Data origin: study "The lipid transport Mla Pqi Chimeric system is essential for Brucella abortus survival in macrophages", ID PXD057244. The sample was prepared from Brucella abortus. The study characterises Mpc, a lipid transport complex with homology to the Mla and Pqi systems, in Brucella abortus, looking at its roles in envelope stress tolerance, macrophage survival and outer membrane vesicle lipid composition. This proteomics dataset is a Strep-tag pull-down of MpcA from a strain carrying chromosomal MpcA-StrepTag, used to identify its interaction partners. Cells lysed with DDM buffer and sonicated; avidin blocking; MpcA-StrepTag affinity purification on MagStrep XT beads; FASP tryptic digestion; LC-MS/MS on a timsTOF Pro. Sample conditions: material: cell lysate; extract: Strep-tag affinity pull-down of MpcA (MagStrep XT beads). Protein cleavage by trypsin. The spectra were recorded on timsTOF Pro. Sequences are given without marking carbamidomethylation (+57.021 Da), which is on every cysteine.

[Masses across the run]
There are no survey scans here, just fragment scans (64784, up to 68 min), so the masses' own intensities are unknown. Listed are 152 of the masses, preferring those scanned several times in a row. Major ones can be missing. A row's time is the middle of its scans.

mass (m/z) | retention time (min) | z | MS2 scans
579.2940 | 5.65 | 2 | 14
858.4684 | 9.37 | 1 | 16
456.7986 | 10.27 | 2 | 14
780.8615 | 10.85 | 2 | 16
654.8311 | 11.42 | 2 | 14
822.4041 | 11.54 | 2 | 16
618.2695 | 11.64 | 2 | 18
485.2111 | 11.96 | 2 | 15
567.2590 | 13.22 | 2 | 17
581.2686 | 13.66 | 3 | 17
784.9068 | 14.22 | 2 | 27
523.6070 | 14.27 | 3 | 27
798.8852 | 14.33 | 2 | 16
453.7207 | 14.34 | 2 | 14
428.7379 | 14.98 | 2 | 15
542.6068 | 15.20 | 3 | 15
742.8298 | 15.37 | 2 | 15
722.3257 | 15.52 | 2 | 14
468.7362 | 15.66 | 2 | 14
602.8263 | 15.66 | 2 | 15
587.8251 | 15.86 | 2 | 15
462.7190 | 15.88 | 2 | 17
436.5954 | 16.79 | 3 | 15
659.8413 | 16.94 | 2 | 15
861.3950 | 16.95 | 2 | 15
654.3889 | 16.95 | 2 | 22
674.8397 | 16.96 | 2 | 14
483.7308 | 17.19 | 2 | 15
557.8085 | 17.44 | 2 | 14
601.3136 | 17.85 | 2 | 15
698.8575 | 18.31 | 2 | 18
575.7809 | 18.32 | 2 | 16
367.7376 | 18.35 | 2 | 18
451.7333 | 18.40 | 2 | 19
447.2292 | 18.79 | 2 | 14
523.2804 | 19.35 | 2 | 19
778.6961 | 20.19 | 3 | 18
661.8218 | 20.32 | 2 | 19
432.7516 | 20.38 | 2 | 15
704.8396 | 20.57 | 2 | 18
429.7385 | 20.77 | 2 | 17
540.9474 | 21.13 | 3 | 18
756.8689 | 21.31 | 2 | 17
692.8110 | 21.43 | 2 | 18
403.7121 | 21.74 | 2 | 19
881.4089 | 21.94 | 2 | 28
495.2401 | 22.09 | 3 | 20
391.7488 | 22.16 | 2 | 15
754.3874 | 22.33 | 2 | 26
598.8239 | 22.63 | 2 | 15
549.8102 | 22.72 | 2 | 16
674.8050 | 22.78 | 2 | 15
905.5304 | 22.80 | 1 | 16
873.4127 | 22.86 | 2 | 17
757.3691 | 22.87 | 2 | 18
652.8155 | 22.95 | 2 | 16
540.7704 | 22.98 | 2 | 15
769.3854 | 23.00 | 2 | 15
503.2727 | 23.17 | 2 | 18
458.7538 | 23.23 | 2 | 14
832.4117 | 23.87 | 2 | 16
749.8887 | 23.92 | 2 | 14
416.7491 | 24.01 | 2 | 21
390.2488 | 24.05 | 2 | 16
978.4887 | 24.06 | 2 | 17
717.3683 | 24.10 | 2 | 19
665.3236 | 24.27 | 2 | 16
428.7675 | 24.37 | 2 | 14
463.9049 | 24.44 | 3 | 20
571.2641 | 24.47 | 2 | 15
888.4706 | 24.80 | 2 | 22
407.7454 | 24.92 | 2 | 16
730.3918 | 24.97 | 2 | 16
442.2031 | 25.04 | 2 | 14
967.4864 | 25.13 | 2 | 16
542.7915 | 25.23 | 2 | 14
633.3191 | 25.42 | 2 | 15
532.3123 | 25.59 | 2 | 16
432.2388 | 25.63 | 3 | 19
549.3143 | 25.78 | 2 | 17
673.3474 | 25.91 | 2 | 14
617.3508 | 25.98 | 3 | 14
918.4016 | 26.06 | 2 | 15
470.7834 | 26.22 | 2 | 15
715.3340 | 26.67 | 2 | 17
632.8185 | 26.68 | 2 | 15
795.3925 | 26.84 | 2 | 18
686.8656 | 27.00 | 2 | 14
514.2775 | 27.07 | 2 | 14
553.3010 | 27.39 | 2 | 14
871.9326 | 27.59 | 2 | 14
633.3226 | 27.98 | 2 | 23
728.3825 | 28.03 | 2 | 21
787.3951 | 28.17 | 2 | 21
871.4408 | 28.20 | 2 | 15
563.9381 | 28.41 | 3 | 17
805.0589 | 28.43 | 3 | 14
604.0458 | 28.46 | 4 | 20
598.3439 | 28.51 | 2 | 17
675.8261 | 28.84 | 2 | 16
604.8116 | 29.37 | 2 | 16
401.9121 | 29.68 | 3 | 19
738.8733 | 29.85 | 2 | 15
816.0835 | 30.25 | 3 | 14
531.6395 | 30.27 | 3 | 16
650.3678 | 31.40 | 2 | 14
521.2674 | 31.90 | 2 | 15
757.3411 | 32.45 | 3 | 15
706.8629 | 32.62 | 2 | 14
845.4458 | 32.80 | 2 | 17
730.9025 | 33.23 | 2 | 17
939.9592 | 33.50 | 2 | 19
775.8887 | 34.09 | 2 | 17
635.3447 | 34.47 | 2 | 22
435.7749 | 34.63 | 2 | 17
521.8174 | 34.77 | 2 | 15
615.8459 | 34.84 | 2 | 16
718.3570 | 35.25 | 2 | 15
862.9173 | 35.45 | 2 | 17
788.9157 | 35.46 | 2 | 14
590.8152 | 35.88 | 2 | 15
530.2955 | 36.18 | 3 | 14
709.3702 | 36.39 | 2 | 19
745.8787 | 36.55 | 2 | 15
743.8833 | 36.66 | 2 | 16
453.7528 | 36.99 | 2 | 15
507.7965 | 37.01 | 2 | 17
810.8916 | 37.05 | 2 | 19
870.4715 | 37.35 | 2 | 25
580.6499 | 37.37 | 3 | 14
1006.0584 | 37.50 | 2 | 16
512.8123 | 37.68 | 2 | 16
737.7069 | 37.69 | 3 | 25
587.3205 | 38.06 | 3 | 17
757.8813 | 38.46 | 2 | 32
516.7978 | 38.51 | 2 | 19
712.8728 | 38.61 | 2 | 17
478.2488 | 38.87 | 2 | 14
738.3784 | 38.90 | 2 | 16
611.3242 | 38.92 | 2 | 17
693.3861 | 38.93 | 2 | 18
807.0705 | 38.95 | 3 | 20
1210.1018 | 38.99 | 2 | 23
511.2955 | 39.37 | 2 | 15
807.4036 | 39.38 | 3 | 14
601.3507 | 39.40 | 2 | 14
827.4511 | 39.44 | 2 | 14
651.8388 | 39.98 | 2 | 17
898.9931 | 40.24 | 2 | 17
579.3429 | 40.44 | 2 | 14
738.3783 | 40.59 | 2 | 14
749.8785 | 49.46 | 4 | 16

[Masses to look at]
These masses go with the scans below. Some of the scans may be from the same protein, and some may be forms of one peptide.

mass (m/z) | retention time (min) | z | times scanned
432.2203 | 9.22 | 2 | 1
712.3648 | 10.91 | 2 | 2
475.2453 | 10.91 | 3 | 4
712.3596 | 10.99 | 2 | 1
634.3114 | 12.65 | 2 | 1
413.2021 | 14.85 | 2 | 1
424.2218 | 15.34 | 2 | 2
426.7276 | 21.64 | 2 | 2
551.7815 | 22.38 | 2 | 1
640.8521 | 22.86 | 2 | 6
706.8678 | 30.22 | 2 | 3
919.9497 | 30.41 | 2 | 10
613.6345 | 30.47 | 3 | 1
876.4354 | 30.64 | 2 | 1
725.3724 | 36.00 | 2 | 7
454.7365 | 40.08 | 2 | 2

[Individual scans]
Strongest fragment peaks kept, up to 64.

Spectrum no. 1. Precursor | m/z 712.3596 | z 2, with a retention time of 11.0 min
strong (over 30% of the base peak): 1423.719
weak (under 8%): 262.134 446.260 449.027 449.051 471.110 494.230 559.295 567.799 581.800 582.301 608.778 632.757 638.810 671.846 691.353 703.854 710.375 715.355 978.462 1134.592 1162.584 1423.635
Interpretation: RANEKDYTAIDK
Certainty: 90%
From: Calcium-binding EF-hand (BAB1_2075, Q2YQZ9)
Fragment annotation:
446.260: y4
581.800: b10²⁺
582.301: b5-NH3
703.854: precursor-NH3²⁺
710.375: y6
978.462: b8
1134.592: a10
1162.584: b10
1423.719: precursor

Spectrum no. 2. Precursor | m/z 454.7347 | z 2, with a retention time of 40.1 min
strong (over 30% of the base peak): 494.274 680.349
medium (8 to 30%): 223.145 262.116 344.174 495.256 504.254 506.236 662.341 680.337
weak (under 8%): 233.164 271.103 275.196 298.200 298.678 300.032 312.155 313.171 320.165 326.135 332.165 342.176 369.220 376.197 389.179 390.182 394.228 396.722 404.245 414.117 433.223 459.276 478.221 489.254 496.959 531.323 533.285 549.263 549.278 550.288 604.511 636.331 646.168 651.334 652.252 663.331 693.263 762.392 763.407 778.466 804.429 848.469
Interpretation: DLWTFAR
Certainty: 80%
Also possible: anything else (confidence 20%)
From: Calcium-binding EF-hand (BAB1_2075, Q2YQZ9), if the peptide is right
Fragment annotation:
332.165: y5-NH3²⁺
376.197: y3-NH3
494.274: y4
506.236: int(WTFA)
662.341: y5-H2O
663.331: y5-NH3
680.349: y5

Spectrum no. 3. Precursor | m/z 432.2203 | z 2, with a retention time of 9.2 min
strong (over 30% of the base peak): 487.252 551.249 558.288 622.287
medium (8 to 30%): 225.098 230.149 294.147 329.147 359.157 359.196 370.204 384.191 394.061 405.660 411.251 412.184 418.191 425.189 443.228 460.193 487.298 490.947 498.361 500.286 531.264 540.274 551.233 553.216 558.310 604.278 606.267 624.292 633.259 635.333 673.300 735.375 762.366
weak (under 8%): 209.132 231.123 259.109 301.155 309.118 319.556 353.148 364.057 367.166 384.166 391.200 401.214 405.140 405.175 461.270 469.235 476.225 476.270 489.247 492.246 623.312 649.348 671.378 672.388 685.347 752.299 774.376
Interpretation: AGIAGAEM[+15.9949]K
Certainty: 99%
From: Calcium-binding EF-hand (BAB1_2075, Q2YQZ9)
Fragment annotation:
230.149: y2-CH4SO
294.147: y2
329.147: int(AGAE)
370.204: b5
405.140: int(GAEM[+15.9949])
405.175: y3-H2O
476.225: y4-H2O
487.252: y5-CH4SO
551.249: y5
558.288: y6-CH4SO
604.278: y6-H2O
622.287: y6
735.375: y7
774.376: y8-H2O

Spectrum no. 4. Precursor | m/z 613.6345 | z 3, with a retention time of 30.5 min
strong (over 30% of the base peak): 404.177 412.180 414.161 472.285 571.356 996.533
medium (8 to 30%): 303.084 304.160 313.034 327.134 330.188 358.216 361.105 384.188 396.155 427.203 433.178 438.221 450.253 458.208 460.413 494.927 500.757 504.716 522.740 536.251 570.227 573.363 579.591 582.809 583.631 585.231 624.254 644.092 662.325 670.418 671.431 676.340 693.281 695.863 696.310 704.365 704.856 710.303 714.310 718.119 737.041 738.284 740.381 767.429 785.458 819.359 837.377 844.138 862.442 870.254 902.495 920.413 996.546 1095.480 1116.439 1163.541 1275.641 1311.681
Interpretation: SSDAAPAGGEPDNVVSLPR
Certainty: 90%
From: Calcium-binding EF-hand (BAB1_2075, Q2YQZ9)
Fragment annotation:
412.180: int(PAGGE)
414.161: b5-H2O
450.253: y8²⁺
472.285: y4
571.356: y5
582.809: y11-H2O²⁺
670.418: y6
695.863: y14-NH3²⁺
704.365: y14²⁺
714.310: b9
767.429: y7-NH3
996.546: y9

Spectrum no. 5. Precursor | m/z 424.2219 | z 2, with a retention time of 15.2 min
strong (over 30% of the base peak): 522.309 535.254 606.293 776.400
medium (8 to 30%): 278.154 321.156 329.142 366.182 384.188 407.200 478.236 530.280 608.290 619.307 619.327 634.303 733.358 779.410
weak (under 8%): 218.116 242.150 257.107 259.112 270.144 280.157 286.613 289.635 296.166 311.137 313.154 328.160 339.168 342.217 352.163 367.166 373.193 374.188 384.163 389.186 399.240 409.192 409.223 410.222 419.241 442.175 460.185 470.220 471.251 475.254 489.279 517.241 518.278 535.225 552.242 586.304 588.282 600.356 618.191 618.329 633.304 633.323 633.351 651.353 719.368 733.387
Relative to scan 3, the neutral mass is about 16.00 Da lighter. Shifted by that mass: scan 3's y2 to 278.154, y5 to 535.254, y6 to 606.293, y7 to 719.368.
Interpretation: AGIAGAEMK
Certainty: 99%
From: Calcium-binding EF-hand (BAB1_2075, Q2YQZ9)
Fragment annotation:
242.150: b3
278.154: y2
389.186: y3-H2O
407.200: y3
478.236: y4
517.241: y5-H2O
535.254: y5
588.282: y6-H2O
606.293: y6
719.368: y7
776.400: y8

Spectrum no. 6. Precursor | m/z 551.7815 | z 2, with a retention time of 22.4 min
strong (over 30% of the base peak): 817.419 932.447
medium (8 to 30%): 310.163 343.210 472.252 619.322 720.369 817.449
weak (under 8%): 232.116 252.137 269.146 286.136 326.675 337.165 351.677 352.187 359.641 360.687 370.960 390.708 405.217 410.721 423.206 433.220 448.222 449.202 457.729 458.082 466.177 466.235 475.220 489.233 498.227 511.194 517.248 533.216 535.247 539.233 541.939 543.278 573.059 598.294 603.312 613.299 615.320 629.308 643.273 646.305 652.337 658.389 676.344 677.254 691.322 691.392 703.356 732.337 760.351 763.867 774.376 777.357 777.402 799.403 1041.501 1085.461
Interpretation: AVDPTFEPAR
Certainty: 99%
From: Calcium-binding EF-hand (BAB1_2075, Q2YQZ9)
Fragment annotation:
286.136: b3
310.163: y5²⁺
343.210: y3
351.677: y6-H2O²⁺
360.687: y6²⁺
466.235: b5-H2O
472.252: y4
475.220: int(PTFE)
613.299: b6-H2O
619.322: y5
720.369: y6
760.351: b7
799.403: y7-H2O
817.419: y7
932.447: y8

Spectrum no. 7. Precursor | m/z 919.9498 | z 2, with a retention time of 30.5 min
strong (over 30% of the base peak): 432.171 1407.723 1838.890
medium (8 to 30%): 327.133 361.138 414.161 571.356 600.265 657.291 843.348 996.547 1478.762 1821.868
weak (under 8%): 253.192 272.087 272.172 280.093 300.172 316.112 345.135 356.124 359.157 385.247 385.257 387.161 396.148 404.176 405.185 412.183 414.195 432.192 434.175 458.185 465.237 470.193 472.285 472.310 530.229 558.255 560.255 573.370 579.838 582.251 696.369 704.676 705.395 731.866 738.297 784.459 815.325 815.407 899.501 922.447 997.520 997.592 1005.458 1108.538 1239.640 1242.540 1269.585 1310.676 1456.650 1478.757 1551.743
Same neutral mass as scan 4, in a different charge state and at about the same time. Shared peaks include that scan's y4, y5 and y9.
Interpretation: SSDAAPAGGEPDNVVSLPR
Certainty: 99%
From: Calcium-binding EF-hand (BAB1_2075, Q2YQZ9)
Fragment annotation:
272.087: b3-H2O
272.172: y2
327.133: int(PDN)
361.138: b4
385.257: y3
404.176: a5
412.183: int(PAGGE)
414.161: b5-H2O
432.171: b5
472.285: y4
571.356: y5
582.251: b7-H2O
600.265: b7
657.291: b8
784.459: y7
843.348: b10
899.501: y8
996.547: y9
1239.640: y12
1310.676: y13
1407.723: y14
1478.762: y15
1838.890: precursor

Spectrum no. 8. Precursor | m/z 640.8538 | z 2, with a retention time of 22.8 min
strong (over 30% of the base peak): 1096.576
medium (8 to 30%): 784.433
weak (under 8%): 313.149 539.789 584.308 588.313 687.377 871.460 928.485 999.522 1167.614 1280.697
Interpretation: IAPAGSPVNEGLR
Certainty: 99%
From: Calcium-binding EF-hand (BAB1_2075, Q2YQZ9)
Fragment annotation:
313.149: int(PAGS)
539.789: y11-H2O²⁺
584.308: y12²⁺
588.313: y5
687.377: y6
784.433: y7
871.460: y8
928.485: y9
999.522: y10
1096.576: y11
1167.614: y12
1280.697: precursor

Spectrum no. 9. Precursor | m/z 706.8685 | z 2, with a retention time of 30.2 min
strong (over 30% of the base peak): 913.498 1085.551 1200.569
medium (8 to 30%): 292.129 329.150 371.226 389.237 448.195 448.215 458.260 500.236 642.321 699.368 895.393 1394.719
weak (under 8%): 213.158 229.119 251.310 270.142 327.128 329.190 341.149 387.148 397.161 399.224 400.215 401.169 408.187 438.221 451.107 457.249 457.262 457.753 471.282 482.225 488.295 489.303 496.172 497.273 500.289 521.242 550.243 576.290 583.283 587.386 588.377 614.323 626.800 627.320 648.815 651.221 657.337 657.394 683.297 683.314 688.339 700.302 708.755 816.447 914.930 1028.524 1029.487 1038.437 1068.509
Interpretation: VIDGDPDNVVEIK
Certainty: 99%
From: Calcium-binding EF-hand (BAB1_2075, Q2YQZ9)
Fragment annotation:
213.158: b2
229.119: int(ID)
327.128: int(PDN)
371.226: y3-H2O
389.237: y3
400.215: y7-NH3²⁺
401.169: int(IDGD)
457.249: y8²⁺
471.282: y4-NH3
482.225: b5-H2O
500.236: b5
587.386: y5
648.815: y12-NH3²⁺
657.337: y12²⁺
816.447: y7
913.498: y8
1028.524: y9
1068.509: y10-NH3
1085.551: y10
1200.569: y11

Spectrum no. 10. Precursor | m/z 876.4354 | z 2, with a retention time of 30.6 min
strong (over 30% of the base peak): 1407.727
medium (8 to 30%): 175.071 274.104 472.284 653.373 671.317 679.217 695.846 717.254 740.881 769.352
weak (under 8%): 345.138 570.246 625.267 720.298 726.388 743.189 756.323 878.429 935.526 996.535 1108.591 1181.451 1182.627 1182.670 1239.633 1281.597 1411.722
Relative to scan 7, the neutral mass is about 87.03 Da lighter. Recurring here: scan 7's y4, y9, y12 and y14. Moved by the same mass: scan 7's b4 to 274.104 (b3 here), b5 to 345.138 (b4 here), b10 to 756.323 (b9 here).
Interpretation: SDAAPAGGEPDNVVSLPR
Certainty: 90%
From: Calcium-binding EF-hand (BAB1_2075, Q2YQZ9)
Fragment annotation:
175.071: a2
274.104: b3
345.138: b4
472.284: y4
570.246: b7
695.846: y14-NH3²⁺
756.323: b9
996.535: y9
1182.627: y11
1239.633: y12
1407.727: y14

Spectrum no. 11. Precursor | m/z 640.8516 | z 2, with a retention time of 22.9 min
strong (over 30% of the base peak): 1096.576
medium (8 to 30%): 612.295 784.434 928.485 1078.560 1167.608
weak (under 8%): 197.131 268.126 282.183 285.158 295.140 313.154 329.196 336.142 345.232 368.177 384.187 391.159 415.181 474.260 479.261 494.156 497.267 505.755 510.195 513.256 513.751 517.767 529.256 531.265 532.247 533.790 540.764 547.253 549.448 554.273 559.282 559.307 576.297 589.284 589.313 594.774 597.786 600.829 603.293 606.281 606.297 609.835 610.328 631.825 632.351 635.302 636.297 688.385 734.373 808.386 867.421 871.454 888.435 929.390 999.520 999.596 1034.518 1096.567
Same precursor as scan 8 and at about the same time. Shared peaks include scan 8's y7, y8, y9, y10, y11 and y12.
Interpretation: IAPAGSPVNEGLR
Certainty: 99%
From: Calcium-binding EF-hand (BAB1_2075, Q2YQZ9)
Fragment annotation:
282.183: b3
474.260: y4
479.261: b6-H2O
497.267: b6
632.351: precursor-NH3²⁺
784.434: y7
871.454: y8
928.485: y9
999.520: y10
1078.560: y11-H2O
1096.576: y11
1167.608: y12

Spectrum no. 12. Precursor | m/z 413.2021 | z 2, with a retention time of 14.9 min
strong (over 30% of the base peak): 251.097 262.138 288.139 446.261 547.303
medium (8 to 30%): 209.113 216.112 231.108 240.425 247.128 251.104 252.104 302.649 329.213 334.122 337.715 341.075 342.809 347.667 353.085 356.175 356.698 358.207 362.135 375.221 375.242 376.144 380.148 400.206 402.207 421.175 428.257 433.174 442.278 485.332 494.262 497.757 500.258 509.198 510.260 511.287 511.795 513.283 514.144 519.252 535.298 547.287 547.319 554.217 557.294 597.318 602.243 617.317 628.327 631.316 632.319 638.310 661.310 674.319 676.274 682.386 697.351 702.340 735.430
Interpretation: DYTAIDK
Certainty: 98%
From: Calcium-binding EF-hand (BAB1_2075, Q2YQZ9)
Fragment annotation:
251.104: a2
262.138: y2
362.135: b3-H2O
375.221: y3
380.148: b3
428.257: y4-H2O
433.174: b4-H2O
446.261: y4
547.303: y5

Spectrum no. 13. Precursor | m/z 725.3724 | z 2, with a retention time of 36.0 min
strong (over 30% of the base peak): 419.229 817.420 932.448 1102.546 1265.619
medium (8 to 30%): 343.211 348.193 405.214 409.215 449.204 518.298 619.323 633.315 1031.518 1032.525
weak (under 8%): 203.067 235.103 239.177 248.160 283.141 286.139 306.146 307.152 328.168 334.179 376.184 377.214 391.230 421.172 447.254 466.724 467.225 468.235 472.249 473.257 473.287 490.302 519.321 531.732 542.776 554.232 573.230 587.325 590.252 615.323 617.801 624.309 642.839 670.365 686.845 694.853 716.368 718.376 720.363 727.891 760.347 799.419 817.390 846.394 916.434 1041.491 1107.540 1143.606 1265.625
Compared with scan 6, the neutral mass is about 347.18 Da heavier. Recurring here: that scan's y3, y4, y5, y6, y7 and y8. Shifted by that mass: scan 6's b3 to 633.315 (b6 here), b7 to 1107.540 (b10 here).
Interpretation: AIYAVDPTFEPAR
Certainty: 99%
From: Calcium-binding EF-hand (BAB1_2075, Q2YQZ9)
Fragment annotation:
286.139: int(AVD)
334.179: int(YAV)
343.211: y3
348.193: b3
409.215: y7²⁺
419.229: b4
449.204: int(YAVD)
466.724: y8²⁺
467.225: y8²⁺ iso1
472.249: y4
490.302: a5
518.298: b5
542.776: y10-H2O²⁺
615.323: b6-H2O
619.323: y5
624.309: y11-H2O²⁺
633.315: b6
716.368: precursor-H2O²⁺
720.363: y6
799.419: y7-H2O
817.420: y7
932.448: y8
1031.518: y9
1102.546: y10
1107.540: b10
1265.619: y11

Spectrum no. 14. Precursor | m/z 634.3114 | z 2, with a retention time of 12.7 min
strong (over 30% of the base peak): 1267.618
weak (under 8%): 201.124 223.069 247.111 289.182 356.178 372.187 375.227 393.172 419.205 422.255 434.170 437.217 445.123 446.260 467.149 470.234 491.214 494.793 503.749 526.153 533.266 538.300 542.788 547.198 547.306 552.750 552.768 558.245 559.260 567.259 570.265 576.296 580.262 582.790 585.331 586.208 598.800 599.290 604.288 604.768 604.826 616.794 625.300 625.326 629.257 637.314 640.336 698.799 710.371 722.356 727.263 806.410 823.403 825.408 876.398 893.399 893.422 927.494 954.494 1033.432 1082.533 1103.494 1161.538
Relative to scan 1, this peptide measures about 156.10 Da lighter. Shared peaks include scan 1's y4 and y6. Moved by the same mass, divided by the ion's charge: that scan's b10²⁺ to 503.749 (b9²⁺ here).
Interpretation: ANEKDYTAIDK
Certainty: 99%
From: Calcium-binding EF-hand (BAB1_2075, Q2YQZ9)
Fragment annotation:
372.187: int(NEK)
375.227: y3
446.260: y4
503.749: b9²⁺
533.266: y9-NH3²⁺
547.306: y5
552.750: b10-NH3²⁺
558.245: b5
598.800: y10²⁺
625.300: precursor-H2O²⁺
710.371: y6
825.408: y7
893.399: b8
1082.533: y9
1103.494: b10-H2O
1267.618: precursor

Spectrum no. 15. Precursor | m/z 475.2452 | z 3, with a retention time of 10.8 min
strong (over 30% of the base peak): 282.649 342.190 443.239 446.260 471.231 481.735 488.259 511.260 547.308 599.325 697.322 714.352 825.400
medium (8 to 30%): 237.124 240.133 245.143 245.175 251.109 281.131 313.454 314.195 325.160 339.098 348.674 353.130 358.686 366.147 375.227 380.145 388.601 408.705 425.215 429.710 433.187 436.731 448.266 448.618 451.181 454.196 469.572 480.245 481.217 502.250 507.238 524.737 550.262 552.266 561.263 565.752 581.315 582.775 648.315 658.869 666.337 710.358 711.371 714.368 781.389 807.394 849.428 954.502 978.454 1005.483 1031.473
Compared with scan 14, the neutral mass is about 156.11 Da heavier. The peaks in common include that scan's y3, y4, y5 and y7. Shifted by that mass: that scan's b5 to 714.352 (b6 here).
Interpretation: RANEKDYTAIDK
Certainty: 99%
From: Calcium-binding EF-hand (BAB1_2075, Q2YQZ9)
Fragment annotation:
314.195: a3
325.160: b3-NH3
342.190: b3
348.674: b6-H2O²⁺
375.227: y3
380.145: int(DYT)
446.260: y4
451.181: int(DYTA)
469.572: precursor-NH3³⁺
471.231: b4
481.217: b8-NH3²⁺
547.308: y5
581.315: b5-H2O
599.325: b5
697.322: b6-NH3
714.352: b6
807.394: y7-H2O
825.400: y7
978.454: b8

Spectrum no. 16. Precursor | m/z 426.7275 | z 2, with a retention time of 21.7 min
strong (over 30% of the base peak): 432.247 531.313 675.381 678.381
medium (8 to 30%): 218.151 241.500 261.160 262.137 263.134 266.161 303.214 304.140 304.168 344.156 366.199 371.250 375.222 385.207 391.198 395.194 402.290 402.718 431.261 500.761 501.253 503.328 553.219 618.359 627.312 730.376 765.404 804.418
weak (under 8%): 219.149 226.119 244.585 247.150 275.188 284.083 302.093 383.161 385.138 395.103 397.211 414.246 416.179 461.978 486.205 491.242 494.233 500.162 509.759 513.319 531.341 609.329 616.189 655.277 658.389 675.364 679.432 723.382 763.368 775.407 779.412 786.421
Interpretation: SSFVGIDK
Certainty: 99%
From: Calcium-binding EF-hand (BAB1_2075, Q2YQZ9)
Fragment annotation:
262.137: y2
266.161: y5²⁺
304.168: int(FVG)
375.222: y3
385.207: int(VGID)
391.198: int(SFVG)
432.247: y4
531.313: y5
678.381: y6
765.404: y7
Apparently also in the isolation window: LFVDEGDTVKR/3 at m/z 426.89, with b2 261.160, y2 303.214, y4 503.328, y5 618.359, y6 675.381, y7 804.418

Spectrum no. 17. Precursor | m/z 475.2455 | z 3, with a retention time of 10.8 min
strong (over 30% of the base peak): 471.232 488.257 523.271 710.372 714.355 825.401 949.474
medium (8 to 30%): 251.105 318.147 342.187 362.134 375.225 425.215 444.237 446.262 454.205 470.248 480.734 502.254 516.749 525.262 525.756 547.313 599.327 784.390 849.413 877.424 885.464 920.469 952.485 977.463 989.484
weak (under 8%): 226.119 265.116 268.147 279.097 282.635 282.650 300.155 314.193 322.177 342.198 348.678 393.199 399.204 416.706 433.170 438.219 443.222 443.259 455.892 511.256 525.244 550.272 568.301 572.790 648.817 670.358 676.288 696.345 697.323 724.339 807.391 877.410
Same precursor as scan 15 and at about the same time. Recurring here: that scan's b3, b4, b5, b6, y3, y4, y5 and y7.
Interpretation: RANEKDYTAIDK
Certainty: 99%
From: Calcium-binding EF-hand (BAB1_2075, Q2YQZ9)
Fragment annotation:
251.105: int(DY-CO)
279.097: int(DY)
300.155: int(AID)
314.193: a3
342.187: b3
348.678: b6-H2O²⁺
375.225: y3
446.262: y4
454.205: b4-NH3
471.232: b4
480.734: b8-H2O²⁺
547.313: y5
572.790: b10-H2O²⁺
599.327: b5
696.345: b6-H2O
697.323: b6-NH3
710.372: y6
714.355: b6
807.391: y7-H2O
825.401: y7

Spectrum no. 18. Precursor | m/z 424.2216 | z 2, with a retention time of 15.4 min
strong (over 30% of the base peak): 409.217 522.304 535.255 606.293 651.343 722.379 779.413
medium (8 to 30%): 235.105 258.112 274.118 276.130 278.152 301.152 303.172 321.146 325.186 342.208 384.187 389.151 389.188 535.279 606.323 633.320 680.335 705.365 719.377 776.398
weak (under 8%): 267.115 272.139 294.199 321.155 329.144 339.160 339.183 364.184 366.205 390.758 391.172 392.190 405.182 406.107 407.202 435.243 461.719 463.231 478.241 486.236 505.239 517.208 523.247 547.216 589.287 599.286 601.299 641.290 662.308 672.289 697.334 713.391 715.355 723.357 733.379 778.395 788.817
The same precursor as scan 5 and at about the same time. The peaks in common include scan 5's y2, y5, y6, y7 and y8.
Interpretation: AGIAGAEMK
Certainty: 99%
From: Calcium-binding EF-hand (BAB1_2075, Q2YQZ9)
Fragment annotation:
278.152: y2
329.144: int(AGAE)
389.151: int(GAEM)
389.188: y3-H2O
535.255: y5
606.293: y6
719.377: y7
776.398: y8

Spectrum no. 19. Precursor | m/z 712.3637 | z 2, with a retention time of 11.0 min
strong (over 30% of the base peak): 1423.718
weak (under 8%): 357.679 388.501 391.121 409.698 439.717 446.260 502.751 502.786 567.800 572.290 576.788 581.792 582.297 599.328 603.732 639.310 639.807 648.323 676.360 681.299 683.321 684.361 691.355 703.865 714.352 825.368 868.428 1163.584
Same neutral mass as scan 15, at another charge and at about the same time. Recurring here: scan 15's b5, b6 and y4.
Interpretation: RANEKDYTAIDK
Certainty: 90%
From: Calcium-binding EF-hand (BAB1_2075, Q2YQZ9)
Fragment annotation:
357.679: b6²⁺
446.260: y4
581.792: b10²⁺
582.297: b5-NH3
599.328: b5
639.310: b11²⁺
639.807: b11²⁺ iso1
714.352: b6
1423.718: precursor

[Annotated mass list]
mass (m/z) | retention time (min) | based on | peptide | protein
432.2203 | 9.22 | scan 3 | AGIAGAEM[+15.9949]K | Calcium-binding EF-hand (Q2YQZ9)
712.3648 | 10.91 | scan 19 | RANEKDYTAIDK | Calcium-binding EF-hand (Q2YQZ9)
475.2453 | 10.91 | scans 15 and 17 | RANEKDYTAIDK | Calcium-binding EF-hand (Q2YQZ9)
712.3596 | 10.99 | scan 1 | RANEKDYTAIDK | Calcium-binding EF-hand (Q2YQZ9)
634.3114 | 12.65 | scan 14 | ANEKDYTAIDK | Calcium-binding EF-hand (Q2YQZ9)
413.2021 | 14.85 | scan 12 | DYTAIDK | Calcium-binding EF-hand (Q2YQZ9)
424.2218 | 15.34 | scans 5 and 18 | AGIAGAEMK | Calcium-binding EF-hand (Q2YQZ9)
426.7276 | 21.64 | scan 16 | SSFVGIDK | Calcium-binding EF-hand (Q2YQZ9)
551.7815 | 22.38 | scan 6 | AVDPTFEPAR | Calcium-binding EF-hand (Q2YQZ9)
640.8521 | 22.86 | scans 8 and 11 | IAPAGSPVNEGLR | Calcium-binding EF-hand (Q2YQZ9)
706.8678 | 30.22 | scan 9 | VIDGDPDNVVEIK | Calcium-binding EF-hand (Q2YQZ9)
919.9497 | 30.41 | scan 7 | SSDAAPAGGEPDNVVSLPR | Calcium-binding EF-hand (Q2YQZ9)
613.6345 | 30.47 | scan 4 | SSDAAPAGGEPDNVVSLPR | Calcium-binding EF-hand (Q2YQZ9)
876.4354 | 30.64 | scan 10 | SDAAPAGGEPDNVVSLPR | Calcium-binding EF-hand (Q2YQZ9)
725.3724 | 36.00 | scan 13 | AIYAVDPTFEPAR | Calcium-binding EF-hand (Q2YQZ9)
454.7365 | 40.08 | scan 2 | DLWTFAR (uncertain) | Calcium-binding EF-hand (Q2YQZ9), if the peptide is right

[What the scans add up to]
- Scans 1, 3, 4, 5, 6, 7, 8, 9, 10, 11, 12, 13, 14, 15, 16, 17, 18 and 19: 11 peptides of Calcium-binding EF-hand (BAB1_2075, Q2YQZ9). These scans cover residues 49-105, 157-173 and 198-210 of its 235 residues. Scan 2 may belong here too.